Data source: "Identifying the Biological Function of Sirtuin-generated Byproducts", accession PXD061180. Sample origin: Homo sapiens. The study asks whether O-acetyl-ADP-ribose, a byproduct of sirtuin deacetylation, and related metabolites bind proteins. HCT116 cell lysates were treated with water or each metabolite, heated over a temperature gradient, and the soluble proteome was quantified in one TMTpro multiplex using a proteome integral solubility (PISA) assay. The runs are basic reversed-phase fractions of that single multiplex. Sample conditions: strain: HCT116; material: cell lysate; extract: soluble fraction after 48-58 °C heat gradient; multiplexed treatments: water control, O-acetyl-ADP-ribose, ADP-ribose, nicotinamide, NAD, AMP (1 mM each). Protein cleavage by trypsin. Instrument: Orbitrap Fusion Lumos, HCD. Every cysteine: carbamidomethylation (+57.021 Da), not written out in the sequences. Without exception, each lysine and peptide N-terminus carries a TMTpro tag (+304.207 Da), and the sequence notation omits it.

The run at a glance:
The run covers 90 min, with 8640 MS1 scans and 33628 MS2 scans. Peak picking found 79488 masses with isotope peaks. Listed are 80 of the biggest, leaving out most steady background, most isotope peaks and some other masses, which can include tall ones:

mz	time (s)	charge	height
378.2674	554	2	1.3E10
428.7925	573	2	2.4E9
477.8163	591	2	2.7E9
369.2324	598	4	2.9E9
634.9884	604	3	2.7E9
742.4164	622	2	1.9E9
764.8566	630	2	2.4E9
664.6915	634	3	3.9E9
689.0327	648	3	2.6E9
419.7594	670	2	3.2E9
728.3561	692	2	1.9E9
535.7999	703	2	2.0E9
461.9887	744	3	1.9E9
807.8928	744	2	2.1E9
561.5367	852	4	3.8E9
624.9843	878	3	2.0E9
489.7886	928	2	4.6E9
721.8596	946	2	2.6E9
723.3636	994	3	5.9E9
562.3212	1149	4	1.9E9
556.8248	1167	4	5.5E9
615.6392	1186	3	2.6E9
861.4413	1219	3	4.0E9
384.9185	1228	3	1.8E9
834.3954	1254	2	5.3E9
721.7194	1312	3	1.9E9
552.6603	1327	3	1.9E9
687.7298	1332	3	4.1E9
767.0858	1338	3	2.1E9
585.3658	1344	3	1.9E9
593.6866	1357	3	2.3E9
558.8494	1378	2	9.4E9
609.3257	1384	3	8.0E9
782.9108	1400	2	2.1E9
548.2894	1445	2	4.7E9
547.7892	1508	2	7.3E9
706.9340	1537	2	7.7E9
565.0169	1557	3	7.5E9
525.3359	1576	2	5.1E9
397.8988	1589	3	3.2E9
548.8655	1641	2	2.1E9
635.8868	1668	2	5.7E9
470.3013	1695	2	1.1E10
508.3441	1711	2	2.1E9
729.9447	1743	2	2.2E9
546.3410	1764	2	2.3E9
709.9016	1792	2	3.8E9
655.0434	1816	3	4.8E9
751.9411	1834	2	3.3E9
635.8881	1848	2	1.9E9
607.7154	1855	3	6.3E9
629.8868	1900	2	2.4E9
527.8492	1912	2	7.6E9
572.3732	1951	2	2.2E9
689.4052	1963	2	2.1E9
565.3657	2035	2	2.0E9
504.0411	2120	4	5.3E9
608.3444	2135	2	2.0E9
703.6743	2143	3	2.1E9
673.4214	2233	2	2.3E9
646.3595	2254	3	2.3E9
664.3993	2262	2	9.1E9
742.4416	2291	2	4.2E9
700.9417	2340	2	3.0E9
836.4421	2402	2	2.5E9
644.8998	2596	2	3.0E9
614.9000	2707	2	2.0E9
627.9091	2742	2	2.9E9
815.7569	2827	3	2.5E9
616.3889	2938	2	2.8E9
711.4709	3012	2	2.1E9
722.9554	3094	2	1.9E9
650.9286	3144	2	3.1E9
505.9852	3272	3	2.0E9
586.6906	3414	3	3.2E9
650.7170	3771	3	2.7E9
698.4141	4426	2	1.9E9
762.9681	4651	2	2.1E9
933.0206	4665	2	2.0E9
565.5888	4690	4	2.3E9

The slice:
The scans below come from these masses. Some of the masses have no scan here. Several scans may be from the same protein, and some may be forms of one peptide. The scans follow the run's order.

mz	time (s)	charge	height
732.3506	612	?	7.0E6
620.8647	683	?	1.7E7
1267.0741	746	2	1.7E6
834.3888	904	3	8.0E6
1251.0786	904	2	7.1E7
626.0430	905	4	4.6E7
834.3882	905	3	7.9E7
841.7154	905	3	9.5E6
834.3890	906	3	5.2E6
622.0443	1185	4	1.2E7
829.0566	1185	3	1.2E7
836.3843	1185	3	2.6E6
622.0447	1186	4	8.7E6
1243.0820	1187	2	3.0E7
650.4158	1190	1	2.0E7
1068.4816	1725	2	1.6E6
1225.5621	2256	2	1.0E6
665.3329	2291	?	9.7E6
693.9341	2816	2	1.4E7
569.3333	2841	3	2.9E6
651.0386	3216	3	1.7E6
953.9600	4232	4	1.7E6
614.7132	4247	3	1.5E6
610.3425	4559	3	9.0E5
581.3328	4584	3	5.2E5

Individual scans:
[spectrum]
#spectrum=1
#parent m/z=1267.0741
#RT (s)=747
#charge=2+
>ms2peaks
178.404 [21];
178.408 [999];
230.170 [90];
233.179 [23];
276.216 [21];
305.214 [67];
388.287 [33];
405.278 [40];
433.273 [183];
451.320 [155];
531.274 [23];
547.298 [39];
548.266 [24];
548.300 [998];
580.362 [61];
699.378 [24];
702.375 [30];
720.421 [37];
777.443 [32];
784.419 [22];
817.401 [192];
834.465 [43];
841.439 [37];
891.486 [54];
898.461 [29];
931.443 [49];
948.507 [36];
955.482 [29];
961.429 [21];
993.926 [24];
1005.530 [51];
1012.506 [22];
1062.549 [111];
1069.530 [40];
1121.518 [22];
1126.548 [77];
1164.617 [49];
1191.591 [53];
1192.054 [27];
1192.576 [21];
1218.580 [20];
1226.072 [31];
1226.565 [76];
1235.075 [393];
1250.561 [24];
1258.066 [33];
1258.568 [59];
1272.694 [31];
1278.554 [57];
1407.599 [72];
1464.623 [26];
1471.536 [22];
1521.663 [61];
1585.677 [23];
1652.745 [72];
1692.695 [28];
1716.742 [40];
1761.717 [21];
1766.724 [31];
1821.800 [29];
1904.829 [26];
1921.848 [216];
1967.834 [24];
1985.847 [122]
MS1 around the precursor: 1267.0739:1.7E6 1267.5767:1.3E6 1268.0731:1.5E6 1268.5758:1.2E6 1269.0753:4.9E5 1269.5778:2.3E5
Best candidate: QDPGDNW(diox)EEGGGGGGGM(ox)EK, probability 90%
Labelled peaks:
* 305.214 = intact tag
* 405.278 = a1
* 433.273 = b1
* 451.320 = y1
* 531.274 = b2-17
* 548.300 = b2
* 580.362 = y2
* 702.375 = b4
* 720.421 = y4-64
* 777.443 = y5-64
* 784.419 = y4
* 817.401 = b5
* 834.465 = y6-64
* 841.439 = y5
* 891.486 = y7-64
* 898.461 = y6
* 931.443 = b6
* 948.507 = y8-64
* 955.482 = y7
* 1005.530 = y9-64
* 1012.506 = y8
* 1062.549 = y10-64
* 1069.530 = y9
* 1126.548 = y10
* 1191.591 = y11-64
* 1235.075 = prec-64(2+)
* 1250.561 = a8
* 1258.066 = prec-18(2+)
* 1258.568 = prec-17(2+)
* 1278.554 = b8
* 1407.599 = b9
* 1464.623 = b10
* 1585.677 = y13-17
* 1652.745 = y14-64
* 1692.695 = b14
* 1716.742 = y14
* 1921.848 = y17-64
* 1967.834 = y17-18
* 1985.847 = y17

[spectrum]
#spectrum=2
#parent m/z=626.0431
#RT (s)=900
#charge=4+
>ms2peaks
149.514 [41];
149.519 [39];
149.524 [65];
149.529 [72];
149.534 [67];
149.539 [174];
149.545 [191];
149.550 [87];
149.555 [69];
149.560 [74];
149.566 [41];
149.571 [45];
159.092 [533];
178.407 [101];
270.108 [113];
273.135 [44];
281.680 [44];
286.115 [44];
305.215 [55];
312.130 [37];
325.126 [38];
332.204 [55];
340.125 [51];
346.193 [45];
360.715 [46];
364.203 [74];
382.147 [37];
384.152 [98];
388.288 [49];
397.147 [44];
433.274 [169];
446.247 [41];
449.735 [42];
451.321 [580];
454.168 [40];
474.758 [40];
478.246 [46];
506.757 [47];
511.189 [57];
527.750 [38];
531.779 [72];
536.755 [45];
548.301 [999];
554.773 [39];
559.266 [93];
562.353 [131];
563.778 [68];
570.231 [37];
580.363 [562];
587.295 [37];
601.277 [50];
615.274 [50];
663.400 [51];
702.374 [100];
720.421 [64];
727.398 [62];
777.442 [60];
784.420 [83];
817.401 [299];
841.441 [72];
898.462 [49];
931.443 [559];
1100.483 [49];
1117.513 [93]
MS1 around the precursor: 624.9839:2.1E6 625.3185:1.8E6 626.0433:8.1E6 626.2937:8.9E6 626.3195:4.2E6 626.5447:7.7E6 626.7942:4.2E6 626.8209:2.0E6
Against scan 1, the neutral mass is about 31.99 Da lighter. Shared peaks include scan 1's b4, b5, b6, y1, y2, y4, y5 and y6.
Best candidate: QDPGDNWEEGGGGGGGM(ox)EK, probability 99%
Labelled peaks:
* 159.092 = immonium W
* 270.108 = internal DPG
* 281.680 = y2-18(2+)
* 305.215 = intact tag
* 332.204 = y3-64(2+)
* 364.203 = y3(2+)
* 384.152 = internal PGDN
* 433.274 = b1
* 446.247 = y7-64(2+)
* 449.735 = y6(2+)
* 451.321 = y1
* 474.758 = y8-64(2+)
* 478.246 = y7(2+)
* 506.757 = y8(2+)
* 531.779 = y10-64(2+)
* 548.301 = b2
* 554.773 = y10-18(2+)
* 562.353 = y2-18
* 563.778 = y10(2+)
* 570.231 = internal PGDNW
* 580.363 = y2
* 663.400 = y3-64
* 702.374 = b4
* 720.421 = y4-64
* 727.398 = y3
* 777.442 = y5-64
* 784.420 = y4
* 817.401 = b5
* 841.441 = y5
* 898.462 = y6
* 931.443 = b6

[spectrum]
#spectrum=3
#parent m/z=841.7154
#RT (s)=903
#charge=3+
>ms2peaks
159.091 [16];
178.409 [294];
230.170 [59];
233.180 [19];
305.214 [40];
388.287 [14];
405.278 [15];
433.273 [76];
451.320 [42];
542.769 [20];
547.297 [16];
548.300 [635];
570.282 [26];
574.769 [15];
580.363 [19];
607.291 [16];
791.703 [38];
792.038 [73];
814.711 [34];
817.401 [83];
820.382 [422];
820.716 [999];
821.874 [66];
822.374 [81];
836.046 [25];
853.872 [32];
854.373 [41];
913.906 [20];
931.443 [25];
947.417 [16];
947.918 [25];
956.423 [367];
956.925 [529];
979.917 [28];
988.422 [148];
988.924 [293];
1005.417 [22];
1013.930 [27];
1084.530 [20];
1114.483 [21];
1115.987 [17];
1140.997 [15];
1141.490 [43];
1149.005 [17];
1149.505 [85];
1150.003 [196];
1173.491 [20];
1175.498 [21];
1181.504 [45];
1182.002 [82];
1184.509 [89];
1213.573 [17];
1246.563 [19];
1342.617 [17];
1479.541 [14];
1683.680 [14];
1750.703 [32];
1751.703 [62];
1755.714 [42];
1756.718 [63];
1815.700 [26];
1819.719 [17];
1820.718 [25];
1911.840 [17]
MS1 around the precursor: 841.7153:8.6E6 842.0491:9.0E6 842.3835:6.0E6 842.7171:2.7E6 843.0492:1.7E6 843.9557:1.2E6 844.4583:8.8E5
Best candidate: QDPGDNWEEGGGGGGGM(ox)EK and a sodium ion in place of a proton (+21.982 Da), position not fixed by the fragments, probability 40%
Labelled peaks:
* 159.091 = immonium W
* 305.214 = intact tag
* 405.278 = a1
* 433.273 = b1
* 451.320 = y1
* 548.300 = b2
* 580.363 = y2
* 817.401 = b5
* 820.382 = prec-64(3+)
* 820.716 = prec-64(3+) 13C
* 821.874 = y14-64(2+)
* 822.374 = y14-64(2+) 13C
* 836.046 = prec-17(3+)
* 853.872 = y14(2+)
* 854.373 = y14(2+) 13C
* 931.443 = b6
* 956.423 = y17-64(2+)
* 956.925 = y17-64(2+) 13C
* 979.917 = y17-17(2+)
* 988.422 = y17(2+)
* 988.924 = y17(2+) 13C
* 1213.573 = y11-64
* 1246.563 = b8
* 1342.617 = y12-64
* 1911.840 = y17-64

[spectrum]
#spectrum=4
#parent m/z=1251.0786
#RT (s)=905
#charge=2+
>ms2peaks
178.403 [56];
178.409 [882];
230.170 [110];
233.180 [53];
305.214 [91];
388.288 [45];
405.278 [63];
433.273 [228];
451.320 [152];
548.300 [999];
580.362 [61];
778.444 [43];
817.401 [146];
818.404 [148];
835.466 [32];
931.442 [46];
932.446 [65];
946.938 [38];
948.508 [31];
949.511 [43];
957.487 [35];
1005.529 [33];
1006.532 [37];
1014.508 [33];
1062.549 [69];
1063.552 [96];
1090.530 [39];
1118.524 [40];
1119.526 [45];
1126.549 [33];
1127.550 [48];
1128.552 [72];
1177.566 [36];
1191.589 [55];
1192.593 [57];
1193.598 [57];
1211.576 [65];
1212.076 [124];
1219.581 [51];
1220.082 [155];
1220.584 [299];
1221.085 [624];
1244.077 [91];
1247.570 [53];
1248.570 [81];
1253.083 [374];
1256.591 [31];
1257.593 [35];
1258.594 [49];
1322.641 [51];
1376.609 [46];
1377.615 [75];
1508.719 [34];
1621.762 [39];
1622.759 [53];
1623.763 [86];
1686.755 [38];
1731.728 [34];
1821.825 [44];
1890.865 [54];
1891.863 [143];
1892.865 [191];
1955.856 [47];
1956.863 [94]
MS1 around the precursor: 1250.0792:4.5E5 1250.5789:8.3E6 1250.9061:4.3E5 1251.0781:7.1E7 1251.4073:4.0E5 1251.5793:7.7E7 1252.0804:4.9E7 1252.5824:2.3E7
Same neutral mass as scan 2, in a different charge state and at about the same time. Recurring here: that scan's b1, b2, b5, b6, y1 and y2.
Best candidate: QDPGDNWEEGGGGGGGM(ox)EK, probability 90%
Labelled peaks:
* 305.214 = intact tag
* 405.278 = a1
* 433.273 = b1
* 451.320 = y1
* 548.300 = b2
* 580.362 = y2
* 817.401 = b5
* 818.404 = b5 13C
* 931.442 = b6
* 948.508 = y8-64
* 1005.529 = y9-64
* 1006.532 = y9-64 13C
* 1062.549 = y10-64
* 1126.549 = y10
* 1191.589 = y11-64
* 1192.593 = y11-64 13C
* 1193.598 = y11-64 13C2

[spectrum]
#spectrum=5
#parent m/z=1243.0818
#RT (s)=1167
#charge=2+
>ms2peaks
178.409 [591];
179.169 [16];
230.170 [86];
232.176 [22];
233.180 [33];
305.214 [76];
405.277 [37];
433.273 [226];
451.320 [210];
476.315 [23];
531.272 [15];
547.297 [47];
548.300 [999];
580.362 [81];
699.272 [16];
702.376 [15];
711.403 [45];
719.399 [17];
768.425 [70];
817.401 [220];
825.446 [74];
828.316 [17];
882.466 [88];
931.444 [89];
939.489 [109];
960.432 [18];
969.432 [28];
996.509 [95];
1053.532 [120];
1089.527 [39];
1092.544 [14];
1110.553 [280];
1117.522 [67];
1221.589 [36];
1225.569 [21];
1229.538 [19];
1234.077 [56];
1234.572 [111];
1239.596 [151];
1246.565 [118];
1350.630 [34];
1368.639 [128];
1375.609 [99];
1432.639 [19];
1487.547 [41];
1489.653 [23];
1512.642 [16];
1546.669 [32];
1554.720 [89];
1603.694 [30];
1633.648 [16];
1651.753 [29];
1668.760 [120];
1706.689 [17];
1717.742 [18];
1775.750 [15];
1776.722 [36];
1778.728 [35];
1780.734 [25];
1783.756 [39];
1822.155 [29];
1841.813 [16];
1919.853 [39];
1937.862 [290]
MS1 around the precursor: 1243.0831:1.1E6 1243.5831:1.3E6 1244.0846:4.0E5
Compared with scan 4, the neutral mass is about 15.99 Da lighter. Shared peaks include that scan's b1, b2, b5, b6, y1 and y2. Shifted by that mass: that scan's y10 to 1110.553.
Best candidate: QDPGDNWEEGGGGGGGMEK, probability 99%
Labelled peaks:
* 305.214 = intact tag
* 405.277 = a1
* 433.273 = b1
* 451.320 = y1
* 531.272 = b2-17
* 548.300 = b2
* 580.362 = y2
* 699.272 = internal PGDNWE
* 702.376 = b4
* 711.403 = y3
* 768.425 = y4
* 817.401 = b5
* 825.446 = y5
* 882.466 = y6
* 931.444 = b6
* 939.489 = y7
* 960.432 = y17-18(2+)
* 969.432 = y17(2+)
* 996.509 = y8
* 1053.532 = y9
* 1089.527 = a7
* 1092.544 = y10-18
* 1110.553 = y10
* 1117.522 = b7
* 1221.589 = y11-18
* 1229.538 = b8-17
* 1234.077 = prec-18(2+)
* 1234.572 = prec-17(2+)
* 1239.596 = y11
* 1246.565 = b8
* 1350.630 = y12-18
* 1368.639 = y12
* 1375.609 = b9
* 1432.639 = b10
* 1489.653 = b11
* 1546.669 = b12
* 1554.720 = y13
* 1603.694 = b13
* 1668.760 = y14
* 1717.742 = b15
* 1919.853 = y17-18
* 1937.862 = y17

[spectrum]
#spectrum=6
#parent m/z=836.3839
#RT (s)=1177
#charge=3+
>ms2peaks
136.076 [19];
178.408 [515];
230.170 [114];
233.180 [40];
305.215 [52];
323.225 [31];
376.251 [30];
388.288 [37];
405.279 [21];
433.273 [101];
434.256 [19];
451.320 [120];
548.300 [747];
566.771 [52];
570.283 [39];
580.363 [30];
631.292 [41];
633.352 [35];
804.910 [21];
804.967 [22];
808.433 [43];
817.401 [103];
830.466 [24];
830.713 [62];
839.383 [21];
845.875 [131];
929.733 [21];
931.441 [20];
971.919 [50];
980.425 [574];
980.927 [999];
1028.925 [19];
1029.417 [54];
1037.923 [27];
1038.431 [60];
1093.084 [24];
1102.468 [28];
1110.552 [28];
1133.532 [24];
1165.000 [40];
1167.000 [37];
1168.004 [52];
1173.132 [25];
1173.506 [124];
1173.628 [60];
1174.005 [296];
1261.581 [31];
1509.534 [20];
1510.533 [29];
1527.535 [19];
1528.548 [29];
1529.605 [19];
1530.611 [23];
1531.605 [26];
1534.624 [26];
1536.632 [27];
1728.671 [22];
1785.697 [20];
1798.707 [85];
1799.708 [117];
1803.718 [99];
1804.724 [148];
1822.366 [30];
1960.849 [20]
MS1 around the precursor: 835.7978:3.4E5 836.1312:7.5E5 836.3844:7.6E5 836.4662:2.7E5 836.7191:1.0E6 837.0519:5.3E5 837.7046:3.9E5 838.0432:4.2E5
Best candidate: QDPGDNWEEGGGGGGGMEK, carrying a sodium ion in place of a proton (+21.982 Da) at an undetermined site, probability 40%
Labelled peaks:
* 305.215 = intact tag
* 405.279 = a1
* 433.273 = b1
* 451.320 = y1
* 548.300 = b2
* 566.771 = y10(2+)
* 631.292 = y11(2+)
* 817.401 = b5
* 830.713 = prec-17(3+)
* 845.875 = y14(2+)
* 931.441 = b6
* 971.919 = y17-17(2+)
* 980.425 = y17(2+)
* 980.927 = y17(2+) 13C
* 1028.925 = y18-18(2+)
* 1029.417 = y18-17(2+)
* 1261.581 = y11

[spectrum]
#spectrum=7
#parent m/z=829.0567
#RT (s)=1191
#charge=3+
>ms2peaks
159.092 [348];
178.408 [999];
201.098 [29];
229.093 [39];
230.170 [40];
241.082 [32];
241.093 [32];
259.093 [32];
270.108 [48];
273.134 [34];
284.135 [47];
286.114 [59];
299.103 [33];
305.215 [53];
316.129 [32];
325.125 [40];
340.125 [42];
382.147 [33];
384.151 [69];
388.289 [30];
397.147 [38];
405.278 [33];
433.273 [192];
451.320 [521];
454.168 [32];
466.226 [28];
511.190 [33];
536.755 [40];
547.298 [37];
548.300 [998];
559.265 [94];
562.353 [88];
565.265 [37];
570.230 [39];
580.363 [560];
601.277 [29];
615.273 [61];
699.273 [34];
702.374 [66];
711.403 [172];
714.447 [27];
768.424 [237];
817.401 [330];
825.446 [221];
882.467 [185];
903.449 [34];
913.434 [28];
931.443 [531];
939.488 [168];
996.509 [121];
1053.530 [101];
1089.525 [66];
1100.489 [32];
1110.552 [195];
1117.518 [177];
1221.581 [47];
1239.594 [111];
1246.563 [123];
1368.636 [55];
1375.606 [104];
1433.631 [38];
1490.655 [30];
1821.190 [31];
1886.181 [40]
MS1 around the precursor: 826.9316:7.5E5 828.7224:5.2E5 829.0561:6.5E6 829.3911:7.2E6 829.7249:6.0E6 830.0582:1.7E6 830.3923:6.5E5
The same neutral mass as scan 5, in a different charge state and at about the same time. Recurring here: that scan's y5, y6, y7, y8, y9, y10, y11 and y12.
Best candidate: QDPGDNWEEGGGGGGGMEK, probability 99%
Labelled peaks:
* 159.092 = immonium W
* 229.093 = internal GGGG
* 241.082 = internal EE-18
* 259.093 = internal EE
* 270.108 = internal DPG
* 305.215 = intact tag
* 316.129 = internal WE
* 384.151 = internal PGDN
* 405.278 = a1
* 433.273 = b1
* 451.320 = y1
* 548.300 = b2
* 562.353 = y2-18
* 570.230 = internal PGDNW
* 580.363 = y2
* 699.273 = internal PGDNWE
* 702.374 = b4
* 711.403 = y3
* 768.424 = y4
* 817.401 = b5
* 825.446 = y5
* 882.467 = y6
* 903.449 = a6
* 913.434 = b6-18
* 931.443 = b6
* 939.488 = y7
* 996.509 = y8
* 1053.530 = y9
* 1089.525 = a7
* 1100.489 = b7-17
* 1110.552 = y10
* 1117.518 = b7
* 1221.581 = y11-18
* 1239.594 = y11
* 1246.563 = b8
* 1368.636 = y12
* 1375.606 = b9

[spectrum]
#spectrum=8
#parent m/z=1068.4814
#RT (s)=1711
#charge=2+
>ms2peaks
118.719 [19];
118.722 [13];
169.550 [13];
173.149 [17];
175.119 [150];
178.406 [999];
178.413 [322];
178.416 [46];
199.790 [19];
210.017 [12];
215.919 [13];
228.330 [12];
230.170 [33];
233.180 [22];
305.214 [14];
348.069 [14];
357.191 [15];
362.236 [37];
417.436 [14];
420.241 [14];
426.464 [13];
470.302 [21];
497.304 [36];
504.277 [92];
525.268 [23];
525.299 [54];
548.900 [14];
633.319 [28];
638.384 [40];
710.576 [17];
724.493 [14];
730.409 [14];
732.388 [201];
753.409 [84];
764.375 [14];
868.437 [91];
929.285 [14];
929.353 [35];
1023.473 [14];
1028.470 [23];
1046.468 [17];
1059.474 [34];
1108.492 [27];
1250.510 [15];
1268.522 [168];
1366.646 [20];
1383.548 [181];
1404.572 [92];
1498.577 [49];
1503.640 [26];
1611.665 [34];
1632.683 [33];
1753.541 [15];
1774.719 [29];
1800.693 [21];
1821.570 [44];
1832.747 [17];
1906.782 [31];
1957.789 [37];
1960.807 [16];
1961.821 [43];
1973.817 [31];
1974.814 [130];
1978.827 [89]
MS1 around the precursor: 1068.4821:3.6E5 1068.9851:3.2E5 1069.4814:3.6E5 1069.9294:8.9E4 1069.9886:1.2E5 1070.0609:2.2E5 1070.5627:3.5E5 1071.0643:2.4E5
Best candidate: GYLDDCTCDVETIDR, probability 99%
Labelled peaks:
* 175.119 = y1
* 305.214 = intact tag
* 362.236 = b1
* 497.304 = a2
* 504.277 = y4
* 525.299 = b2
* 633.319 = y5
* 638.384 = b3
* 732.388 = y6
* 753.409 = b4
* 868.437 = b5
* 1028.470 = b6
* 1059.474 = prec-18(2+)
* 1108.492 = y9
* 1250.510 = y10-18
* 1268.522 = y10
* 1383.548 = y11
* 1404.572 = b9
* 1498.577 = y12
* 1503.640 = b10
* 1611.665 = y13
* 1632.683 = b11
* 1774.719 = y14

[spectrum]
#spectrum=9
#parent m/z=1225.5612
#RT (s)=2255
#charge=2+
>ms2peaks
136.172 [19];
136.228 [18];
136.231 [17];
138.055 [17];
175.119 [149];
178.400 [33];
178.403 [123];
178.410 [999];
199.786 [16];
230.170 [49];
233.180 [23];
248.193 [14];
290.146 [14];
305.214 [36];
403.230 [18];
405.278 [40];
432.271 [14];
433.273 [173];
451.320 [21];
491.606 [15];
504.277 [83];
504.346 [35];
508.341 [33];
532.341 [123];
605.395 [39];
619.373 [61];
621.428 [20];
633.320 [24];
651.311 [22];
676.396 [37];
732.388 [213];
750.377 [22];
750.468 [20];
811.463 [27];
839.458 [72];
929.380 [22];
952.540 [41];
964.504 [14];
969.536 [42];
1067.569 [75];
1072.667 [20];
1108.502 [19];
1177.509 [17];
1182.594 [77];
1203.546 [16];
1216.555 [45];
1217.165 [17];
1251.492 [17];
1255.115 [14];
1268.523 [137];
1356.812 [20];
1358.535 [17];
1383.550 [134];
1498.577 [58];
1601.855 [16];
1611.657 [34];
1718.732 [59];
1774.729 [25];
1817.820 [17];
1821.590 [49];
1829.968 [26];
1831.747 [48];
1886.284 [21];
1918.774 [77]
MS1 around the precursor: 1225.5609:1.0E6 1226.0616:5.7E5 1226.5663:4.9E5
Against scan 8, this peptide measures about 314.16 Da heavier. Shared peaks include that scan's y5, y6, y9, y10, y11, y12, y13 and y14. Shifted by that mass: that scan's b1 to 676.396 (b4 here), b2 to 839.458 (b5 here), b3 to 952.540 (b6 here), b4 to 1067.569 (b7 here), b5 to 1182.594 (b8 here).
Best candidate: QVSGYLDDCTCDVETIDR, probability 99%
Labelled peaks:
* 175.119 = y1
* 290.146 = y2
* 305.214 = intact tag
* 403.230 = y3
* 405.278 = a1
* 433.273 = b1
* 504.277 = y4
* 504.346 = a2
* 532.341 = b2
* 619.373 = b3
* 633.320 = y5
* 676.396 = b4
* 732.388 = y6
* 811.463 = a5
* 839.458 = b5
* 952.540 = b6
* 1067.569 = b7
* 1108.502 = y9
* 1182.594 = b8
* 1216.555 = prec-18(2+)
* 1251.492 = y10-17
* 1268.523 = y10
* 1383.550 = y11
* 1498.577 = y12
* 1611.657 = y13
* 1718.732 = b12
* 1774.729 = y14
* 1831.747 = y15
* 1918.774 = y16

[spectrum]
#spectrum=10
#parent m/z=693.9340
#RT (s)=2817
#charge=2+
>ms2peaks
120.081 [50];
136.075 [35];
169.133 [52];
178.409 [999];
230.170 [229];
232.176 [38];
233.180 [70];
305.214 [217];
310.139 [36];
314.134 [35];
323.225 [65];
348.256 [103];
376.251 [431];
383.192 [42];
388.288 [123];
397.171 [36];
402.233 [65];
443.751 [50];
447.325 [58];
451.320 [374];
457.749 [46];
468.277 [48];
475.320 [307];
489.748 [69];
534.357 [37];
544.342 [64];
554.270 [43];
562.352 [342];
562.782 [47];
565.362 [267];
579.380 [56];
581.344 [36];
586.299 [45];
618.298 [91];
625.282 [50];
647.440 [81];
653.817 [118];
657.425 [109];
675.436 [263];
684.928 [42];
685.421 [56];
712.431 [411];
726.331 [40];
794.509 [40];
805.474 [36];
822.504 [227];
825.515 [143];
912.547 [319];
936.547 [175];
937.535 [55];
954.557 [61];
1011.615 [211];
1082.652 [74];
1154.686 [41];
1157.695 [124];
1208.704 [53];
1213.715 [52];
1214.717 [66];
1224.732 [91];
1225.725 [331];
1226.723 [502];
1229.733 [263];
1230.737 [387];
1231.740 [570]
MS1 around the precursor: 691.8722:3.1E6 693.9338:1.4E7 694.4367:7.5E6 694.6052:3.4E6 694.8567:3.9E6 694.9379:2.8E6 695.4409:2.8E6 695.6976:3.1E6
Best candidate: AVSIFNK, probability 99%
Labelled peaks:
* 120.081 = immonium F
* 305.214 = intact tag
* 348.256 = a1
* 376.251 = b1
* 447.325 = a2
* 451.320 = y1
* 475.320 = b2
* 534.357 = a3
* 544.342 = b3-18
* 562.352 = b3
* 565.362 = y2
* 647.440 = a4
* 657.425 = b4-18
* 675.436 = b4
* 684.928 = prec-18(2+)
* 685.421 = prec-17(2+)
* 712.431 = y3
* 794.509 = a5
* 822.504 = b5
* 825.515 = y4
* 912.547 = y5
* 936.547 = b6
* 1011.615 = y6

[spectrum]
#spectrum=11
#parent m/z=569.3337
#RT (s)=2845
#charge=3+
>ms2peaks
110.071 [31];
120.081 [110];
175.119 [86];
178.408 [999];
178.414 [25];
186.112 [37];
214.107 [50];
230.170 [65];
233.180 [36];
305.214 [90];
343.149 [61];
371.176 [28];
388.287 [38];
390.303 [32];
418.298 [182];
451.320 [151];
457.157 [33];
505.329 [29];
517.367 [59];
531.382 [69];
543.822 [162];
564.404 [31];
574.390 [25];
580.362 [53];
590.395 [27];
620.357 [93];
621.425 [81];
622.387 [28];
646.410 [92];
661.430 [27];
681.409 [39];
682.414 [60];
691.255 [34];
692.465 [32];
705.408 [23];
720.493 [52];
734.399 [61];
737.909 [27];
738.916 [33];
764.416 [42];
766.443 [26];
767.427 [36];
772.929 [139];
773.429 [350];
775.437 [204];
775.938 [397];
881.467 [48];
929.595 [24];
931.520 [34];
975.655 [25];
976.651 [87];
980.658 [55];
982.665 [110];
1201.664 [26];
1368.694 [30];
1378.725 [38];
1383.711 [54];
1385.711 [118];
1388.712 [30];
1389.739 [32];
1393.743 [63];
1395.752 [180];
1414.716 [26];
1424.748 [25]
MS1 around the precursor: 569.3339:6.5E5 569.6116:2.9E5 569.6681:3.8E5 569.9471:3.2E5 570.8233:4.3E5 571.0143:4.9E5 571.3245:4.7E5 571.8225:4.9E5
Best candidate: SLDNFFAKR, probability 90%
Labelled peaks:
* 120.081 = immonium F
* 175.119 = y1
* 305.214 = intact tag
* 505.329 = b2
* 543.822 = y6(2+)
* 590.395 = y2-17
* 620.357 = b3
* 661.430 = y3-17
* 734.399 = b4
* 766.443 = b8(2+)
* 881.467 = b5
* 1201.664 = y7

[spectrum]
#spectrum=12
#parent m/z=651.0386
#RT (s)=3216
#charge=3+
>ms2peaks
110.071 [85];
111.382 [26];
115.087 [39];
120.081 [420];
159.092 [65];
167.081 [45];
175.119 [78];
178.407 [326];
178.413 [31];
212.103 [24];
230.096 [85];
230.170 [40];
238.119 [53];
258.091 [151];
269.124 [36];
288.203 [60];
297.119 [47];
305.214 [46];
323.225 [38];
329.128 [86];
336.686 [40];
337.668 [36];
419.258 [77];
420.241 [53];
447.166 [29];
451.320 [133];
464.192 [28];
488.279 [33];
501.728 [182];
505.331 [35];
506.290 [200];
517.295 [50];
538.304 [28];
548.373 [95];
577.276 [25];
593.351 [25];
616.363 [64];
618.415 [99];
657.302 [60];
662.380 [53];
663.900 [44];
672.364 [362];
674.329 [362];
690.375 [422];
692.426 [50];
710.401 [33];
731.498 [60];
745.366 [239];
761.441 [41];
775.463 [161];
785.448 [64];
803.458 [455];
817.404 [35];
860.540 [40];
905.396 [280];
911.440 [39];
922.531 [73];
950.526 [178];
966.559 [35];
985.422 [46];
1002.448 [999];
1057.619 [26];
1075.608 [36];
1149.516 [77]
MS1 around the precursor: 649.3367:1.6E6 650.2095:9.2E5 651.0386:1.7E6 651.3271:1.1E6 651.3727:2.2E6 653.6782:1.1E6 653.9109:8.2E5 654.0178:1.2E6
Best candidate: unassigned

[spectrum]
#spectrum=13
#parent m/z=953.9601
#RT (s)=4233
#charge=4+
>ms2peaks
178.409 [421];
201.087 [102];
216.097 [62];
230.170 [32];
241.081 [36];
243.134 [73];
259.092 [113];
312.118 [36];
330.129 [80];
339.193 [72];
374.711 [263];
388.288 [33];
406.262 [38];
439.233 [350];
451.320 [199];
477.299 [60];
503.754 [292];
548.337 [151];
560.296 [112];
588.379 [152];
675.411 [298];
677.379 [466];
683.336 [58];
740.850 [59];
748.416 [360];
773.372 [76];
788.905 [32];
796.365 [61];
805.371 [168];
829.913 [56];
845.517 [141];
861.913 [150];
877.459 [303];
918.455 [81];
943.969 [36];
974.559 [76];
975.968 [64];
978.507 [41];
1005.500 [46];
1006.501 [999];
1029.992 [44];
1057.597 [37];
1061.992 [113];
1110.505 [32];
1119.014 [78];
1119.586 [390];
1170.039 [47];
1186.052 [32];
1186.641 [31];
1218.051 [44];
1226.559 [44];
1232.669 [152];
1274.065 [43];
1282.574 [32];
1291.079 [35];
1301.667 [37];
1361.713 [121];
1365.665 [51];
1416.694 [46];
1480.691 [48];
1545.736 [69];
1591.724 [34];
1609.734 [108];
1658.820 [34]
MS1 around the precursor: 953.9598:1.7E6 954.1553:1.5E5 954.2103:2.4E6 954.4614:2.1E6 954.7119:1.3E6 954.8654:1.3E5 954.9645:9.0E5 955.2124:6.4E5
Best candidate: TAAEAEEILENTNGDDLIEDDEM(ox)EGISHK, probability 99%
Labelled peaks:
* 201.087 = internal AE
* 216.097 = internal NT
* 241.081 = internal EE-18
* 243.134 = internal EI
* 259.092 = internal EE
* 312.118 = internal EAE-18
* 330.129 = internal EAE
* 406.262 = b1
* 451.320 = y1
* 477.299 = b2
* 548.337 = b3
* 588.379 = y2
* 675.411 = y3
* 677.379 = b4
* 683.336 = y9(2+)
* 740.850 = y10(2+)
* 748.416 = b5
* 773.372 = y11-64(2+)
* 796.365 = y11-18(2+)
* 805.371 = y11(2+)
* 829.913 = y12-64(2+)
* 845.517 = y5
* 861.913 = y12(2+)
* 877.459 = b6
* 918.455 = y13(2+)
* 943.969 = y14-64(2+)
* 974.559 = y6
* 975.968 = y14(2+)
* 978.507 = a7
* 1006.501 = b7
* 1029.992 = y16-64(2+)
* 1057.597 = y7-64
* 1061.992 = y16(2+)
* 1110.505 = y17-17(2+)
* 1119.014 = y17(2+)
* 1119.586 = b8
* 1186.641 = y8-64
* 1218.051 = y19-17(2+)
* 1226.559 = y19(2+)
* 1232.669 = b9
* 1282.574 = y20-17(2+)
* 1291.079 = y20(2+)
* 1301.667 = y9-64
* 1361.713 = b10
* 1365.665 = y9
* 1416.694 = y10-64
* 1480.691 = y10
* 1545.736 = y11-64
* 1591.724 = y11-18
* 1609.734 = y11
* 1658.820 = y12-64

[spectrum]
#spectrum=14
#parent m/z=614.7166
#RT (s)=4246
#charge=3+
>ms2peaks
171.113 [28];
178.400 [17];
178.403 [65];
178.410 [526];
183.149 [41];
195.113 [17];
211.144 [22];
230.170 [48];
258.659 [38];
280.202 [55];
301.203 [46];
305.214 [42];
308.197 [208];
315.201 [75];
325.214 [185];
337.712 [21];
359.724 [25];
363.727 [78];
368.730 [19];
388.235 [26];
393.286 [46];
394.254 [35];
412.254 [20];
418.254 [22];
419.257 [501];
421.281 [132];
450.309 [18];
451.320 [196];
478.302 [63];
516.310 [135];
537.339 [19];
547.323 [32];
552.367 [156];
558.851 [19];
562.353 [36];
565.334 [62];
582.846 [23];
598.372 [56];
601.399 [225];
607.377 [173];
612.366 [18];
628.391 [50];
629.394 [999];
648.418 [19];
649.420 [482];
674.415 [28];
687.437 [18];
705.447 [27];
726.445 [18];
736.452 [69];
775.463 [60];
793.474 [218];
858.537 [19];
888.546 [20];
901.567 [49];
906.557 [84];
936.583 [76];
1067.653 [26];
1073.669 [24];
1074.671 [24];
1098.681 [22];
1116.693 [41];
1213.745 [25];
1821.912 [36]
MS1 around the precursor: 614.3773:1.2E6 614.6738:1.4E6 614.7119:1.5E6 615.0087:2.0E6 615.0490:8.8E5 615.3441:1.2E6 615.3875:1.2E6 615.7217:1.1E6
Best candidate: NPLPPILGSPTK, probability 99%
Labelled peaks:
* 171.113 = internal LG
* 183.149 = internal PL-28
* 195.113 = internal PP
* 211.144 = internal PL
* 305.214 = intact tag
* 308.197 = internal PLP
* 325.214 = y3(2+)
* 359.724 = y4-18(2+)
* 368.730 = y4(2+)
* 388.235 = y5-18(2+)
* 419.257 = b1
* 421.281 = internal LPPI
* 451.320 = y1
* 478.302 = internal PPILG
* 516.310 = b2
* 552.367 = y2
* 558.851 = y8(2+)
* 565.334 = internal PPILGS
* 598.372 = y9-18(2+)
* 601.399 = a3
* 607.377 = y9(2+)
* 612.366 = b3-17
* 629.394 = b3
* 649.420 = y3
* 726.445 = b4
* 736.452 = y4
* 775.463 = y5-18
* 793.474 = y5
* 888.546 = y6-18
* 906.557 = y6
* 936.583 = b6
* 1098.681 = y8-18
* 1116.693 = y8
* 1213.745 = y9

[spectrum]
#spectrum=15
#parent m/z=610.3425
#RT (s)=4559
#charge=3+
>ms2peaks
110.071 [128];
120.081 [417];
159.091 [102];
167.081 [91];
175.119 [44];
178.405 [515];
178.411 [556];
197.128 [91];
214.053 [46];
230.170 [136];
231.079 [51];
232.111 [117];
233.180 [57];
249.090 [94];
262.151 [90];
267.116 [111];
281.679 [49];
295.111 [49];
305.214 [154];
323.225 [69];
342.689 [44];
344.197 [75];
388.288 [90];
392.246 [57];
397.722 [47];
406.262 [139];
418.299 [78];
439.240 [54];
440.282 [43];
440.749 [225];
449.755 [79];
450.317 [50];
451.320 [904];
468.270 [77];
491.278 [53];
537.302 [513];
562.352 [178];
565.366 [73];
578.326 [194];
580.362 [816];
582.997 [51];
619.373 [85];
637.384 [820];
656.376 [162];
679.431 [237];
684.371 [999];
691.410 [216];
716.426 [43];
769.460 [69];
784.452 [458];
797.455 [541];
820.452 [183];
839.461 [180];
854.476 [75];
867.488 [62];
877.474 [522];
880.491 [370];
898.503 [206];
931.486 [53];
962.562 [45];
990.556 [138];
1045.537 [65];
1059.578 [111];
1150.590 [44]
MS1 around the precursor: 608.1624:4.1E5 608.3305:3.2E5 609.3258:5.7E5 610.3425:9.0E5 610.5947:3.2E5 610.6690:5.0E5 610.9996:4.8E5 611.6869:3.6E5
Best candidate: SWLEGLCVEK, probability 99%
Labelled peaks:
* 159.091 = immonium W
* 281.679 = y2-18(2+)
* 305.214 = intact tag
* 392.246 = b1
* 451.320 = y1
* 562.352 = y2-18
* 578.326 = b2
* 580.362 = y2
* 679.431 = y3
* 691.410 = b3
* 820.452 = b4
* 839.461 = y4
* 877.474 = b5
* 962.562 = a6
* 990.556 = b6
* 1150.590 = b7

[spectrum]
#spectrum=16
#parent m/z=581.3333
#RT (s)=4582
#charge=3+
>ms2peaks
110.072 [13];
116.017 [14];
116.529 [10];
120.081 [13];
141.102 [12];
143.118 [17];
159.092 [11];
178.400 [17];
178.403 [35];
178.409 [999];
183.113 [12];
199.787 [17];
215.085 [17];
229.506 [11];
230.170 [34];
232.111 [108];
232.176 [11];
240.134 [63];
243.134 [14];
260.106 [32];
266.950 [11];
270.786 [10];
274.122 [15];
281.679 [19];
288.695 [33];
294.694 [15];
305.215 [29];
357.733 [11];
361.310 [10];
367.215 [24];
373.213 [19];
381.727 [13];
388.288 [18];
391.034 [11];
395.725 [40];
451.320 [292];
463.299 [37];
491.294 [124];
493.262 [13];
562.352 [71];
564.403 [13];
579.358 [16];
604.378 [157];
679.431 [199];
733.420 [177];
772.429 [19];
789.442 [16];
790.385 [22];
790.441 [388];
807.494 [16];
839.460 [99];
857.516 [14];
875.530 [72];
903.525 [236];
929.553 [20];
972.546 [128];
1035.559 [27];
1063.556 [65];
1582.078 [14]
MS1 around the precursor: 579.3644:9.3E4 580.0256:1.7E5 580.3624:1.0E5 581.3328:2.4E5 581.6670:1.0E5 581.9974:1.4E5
Against scan 15, the neutral mass is about 87.03 Da lighter. Recurring here: scan 15's y1, y3 and y4. Moved by the same mass: scan 15's b2 to 491.294 (b1 here), b3 to 604.378 (b2 here), b4 to 733.420 (b3 here), b5 to 790.441 (b4 here), b6 to 903.525 (b5 here).
Best candidate: WLEGLCVEK, probability 99%
Labelled peaks:
* 159.092 = immonium W
* 232.111 = internal CV-28
* 243.134 = internal LE
* 260.106 = internal CV
* 274.122 = internal LC
* 281.679 = y2-18(2+)
* 305.215 = intact tag
* 451.320 = y1
* 463.299 = a1
* 491.294 = b1
* 562.352 = y2-18
* 604.378 = b2
* 679.431 = y3
* 733.420 = b3
* 772.429 = b4-18
* 790.441 = b4
* 839.460 = y4
* 875.530 = a5
* 903.525 = b5
* 1035.559 = a6
* 1063.556 = b6

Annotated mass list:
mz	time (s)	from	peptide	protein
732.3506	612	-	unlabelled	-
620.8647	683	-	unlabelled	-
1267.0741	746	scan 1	QDPGDNW(diox)EEGGGGGGGM(ox)EK	CDV3
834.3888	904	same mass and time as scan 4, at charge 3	QDPGDNWEEGGGGGGGM(ox)EK	CDV3
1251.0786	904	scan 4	QDPGDNWEEGGGGGGGM(ox)EK	CDV3
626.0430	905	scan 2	QDPGDNWEEGGGGGGGM(ox)EK	CDV3
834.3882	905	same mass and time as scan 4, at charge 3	QDPGDNWEEGGGGGGGM(ox)EK	CDV3
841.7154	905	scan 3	QDPGDNWEEGGGGGGGM(ox)EK + a sodium ion in place of a proton (+21.982 Da) (site open) (only a guess)	CDV3, if the peptide is right
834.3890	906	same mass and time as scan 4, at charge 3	QDPGDNWEEGGGGGGGM(ox)EK	CDV3
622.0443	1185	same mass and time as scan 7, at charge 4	QDPGDNWEEGGGGGGGMEK	CDV3
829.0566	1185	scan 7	QDPGDNWEEGGGGGGGMEK	CDV3
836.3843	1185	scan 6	QDPGDNWEEGGGGGGGMEK with a sodium ion in place of a proton (+21.982 Da); the site is not settled (only a guess)	CDV3, if the peptide is right
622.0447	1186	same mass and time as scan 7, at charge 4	QDPGDNWEEGGGGGGGMEK	CDV3
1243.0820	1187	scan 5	QDPGDNWEEGGGGGGGMEK	CDV3
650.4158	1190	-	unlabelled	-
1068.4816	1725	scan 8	GYLDDCTCDVETIDR	ERO1A
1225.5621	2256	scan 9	QVSGYLDDCTCDVETIDR	ERO1A
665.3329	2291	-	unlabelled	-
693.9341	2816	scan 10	AVSIFNK	HEATR3
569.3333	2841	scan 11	SLDNFFAKR	CDV3
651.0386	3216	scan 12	unlabelled	-
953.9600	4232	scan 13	TAAEAEEILENTNGDDLIEDDEM(ox)EGISHK	HEATR3
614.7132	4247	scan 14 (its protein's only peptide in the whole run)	NPLPPILGSPTK	ULK1 (rests on one peptide)
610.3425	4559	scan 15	SWLEGLCVEK	ERO1A
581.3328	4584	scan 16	WLEGLCVEK	ERO1A

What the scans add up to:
- Scans 1, 2, 4, 5, 7 and 11: 2 peptides of Protein CDV3 homolog (CDV3, Q9UKY7). These scans cover residues 8-16 and 118-136 of its 258 residues. Scans 3 and 6 may belong here too.
- Scans 8, 9, 15 and 16: 4 peptides of ERO1-like protein alpha (ERO1A, Q96HE7). These scans cover residues 38-55 and 235-244 of its 468 residues.
- Scans 10 and 13: 2 peptides of HEAT repeat-containing protein 3 (HEATR3, Q7Z4Q2). These scans cover residues 177-183 and 305-333 of its 680 residues.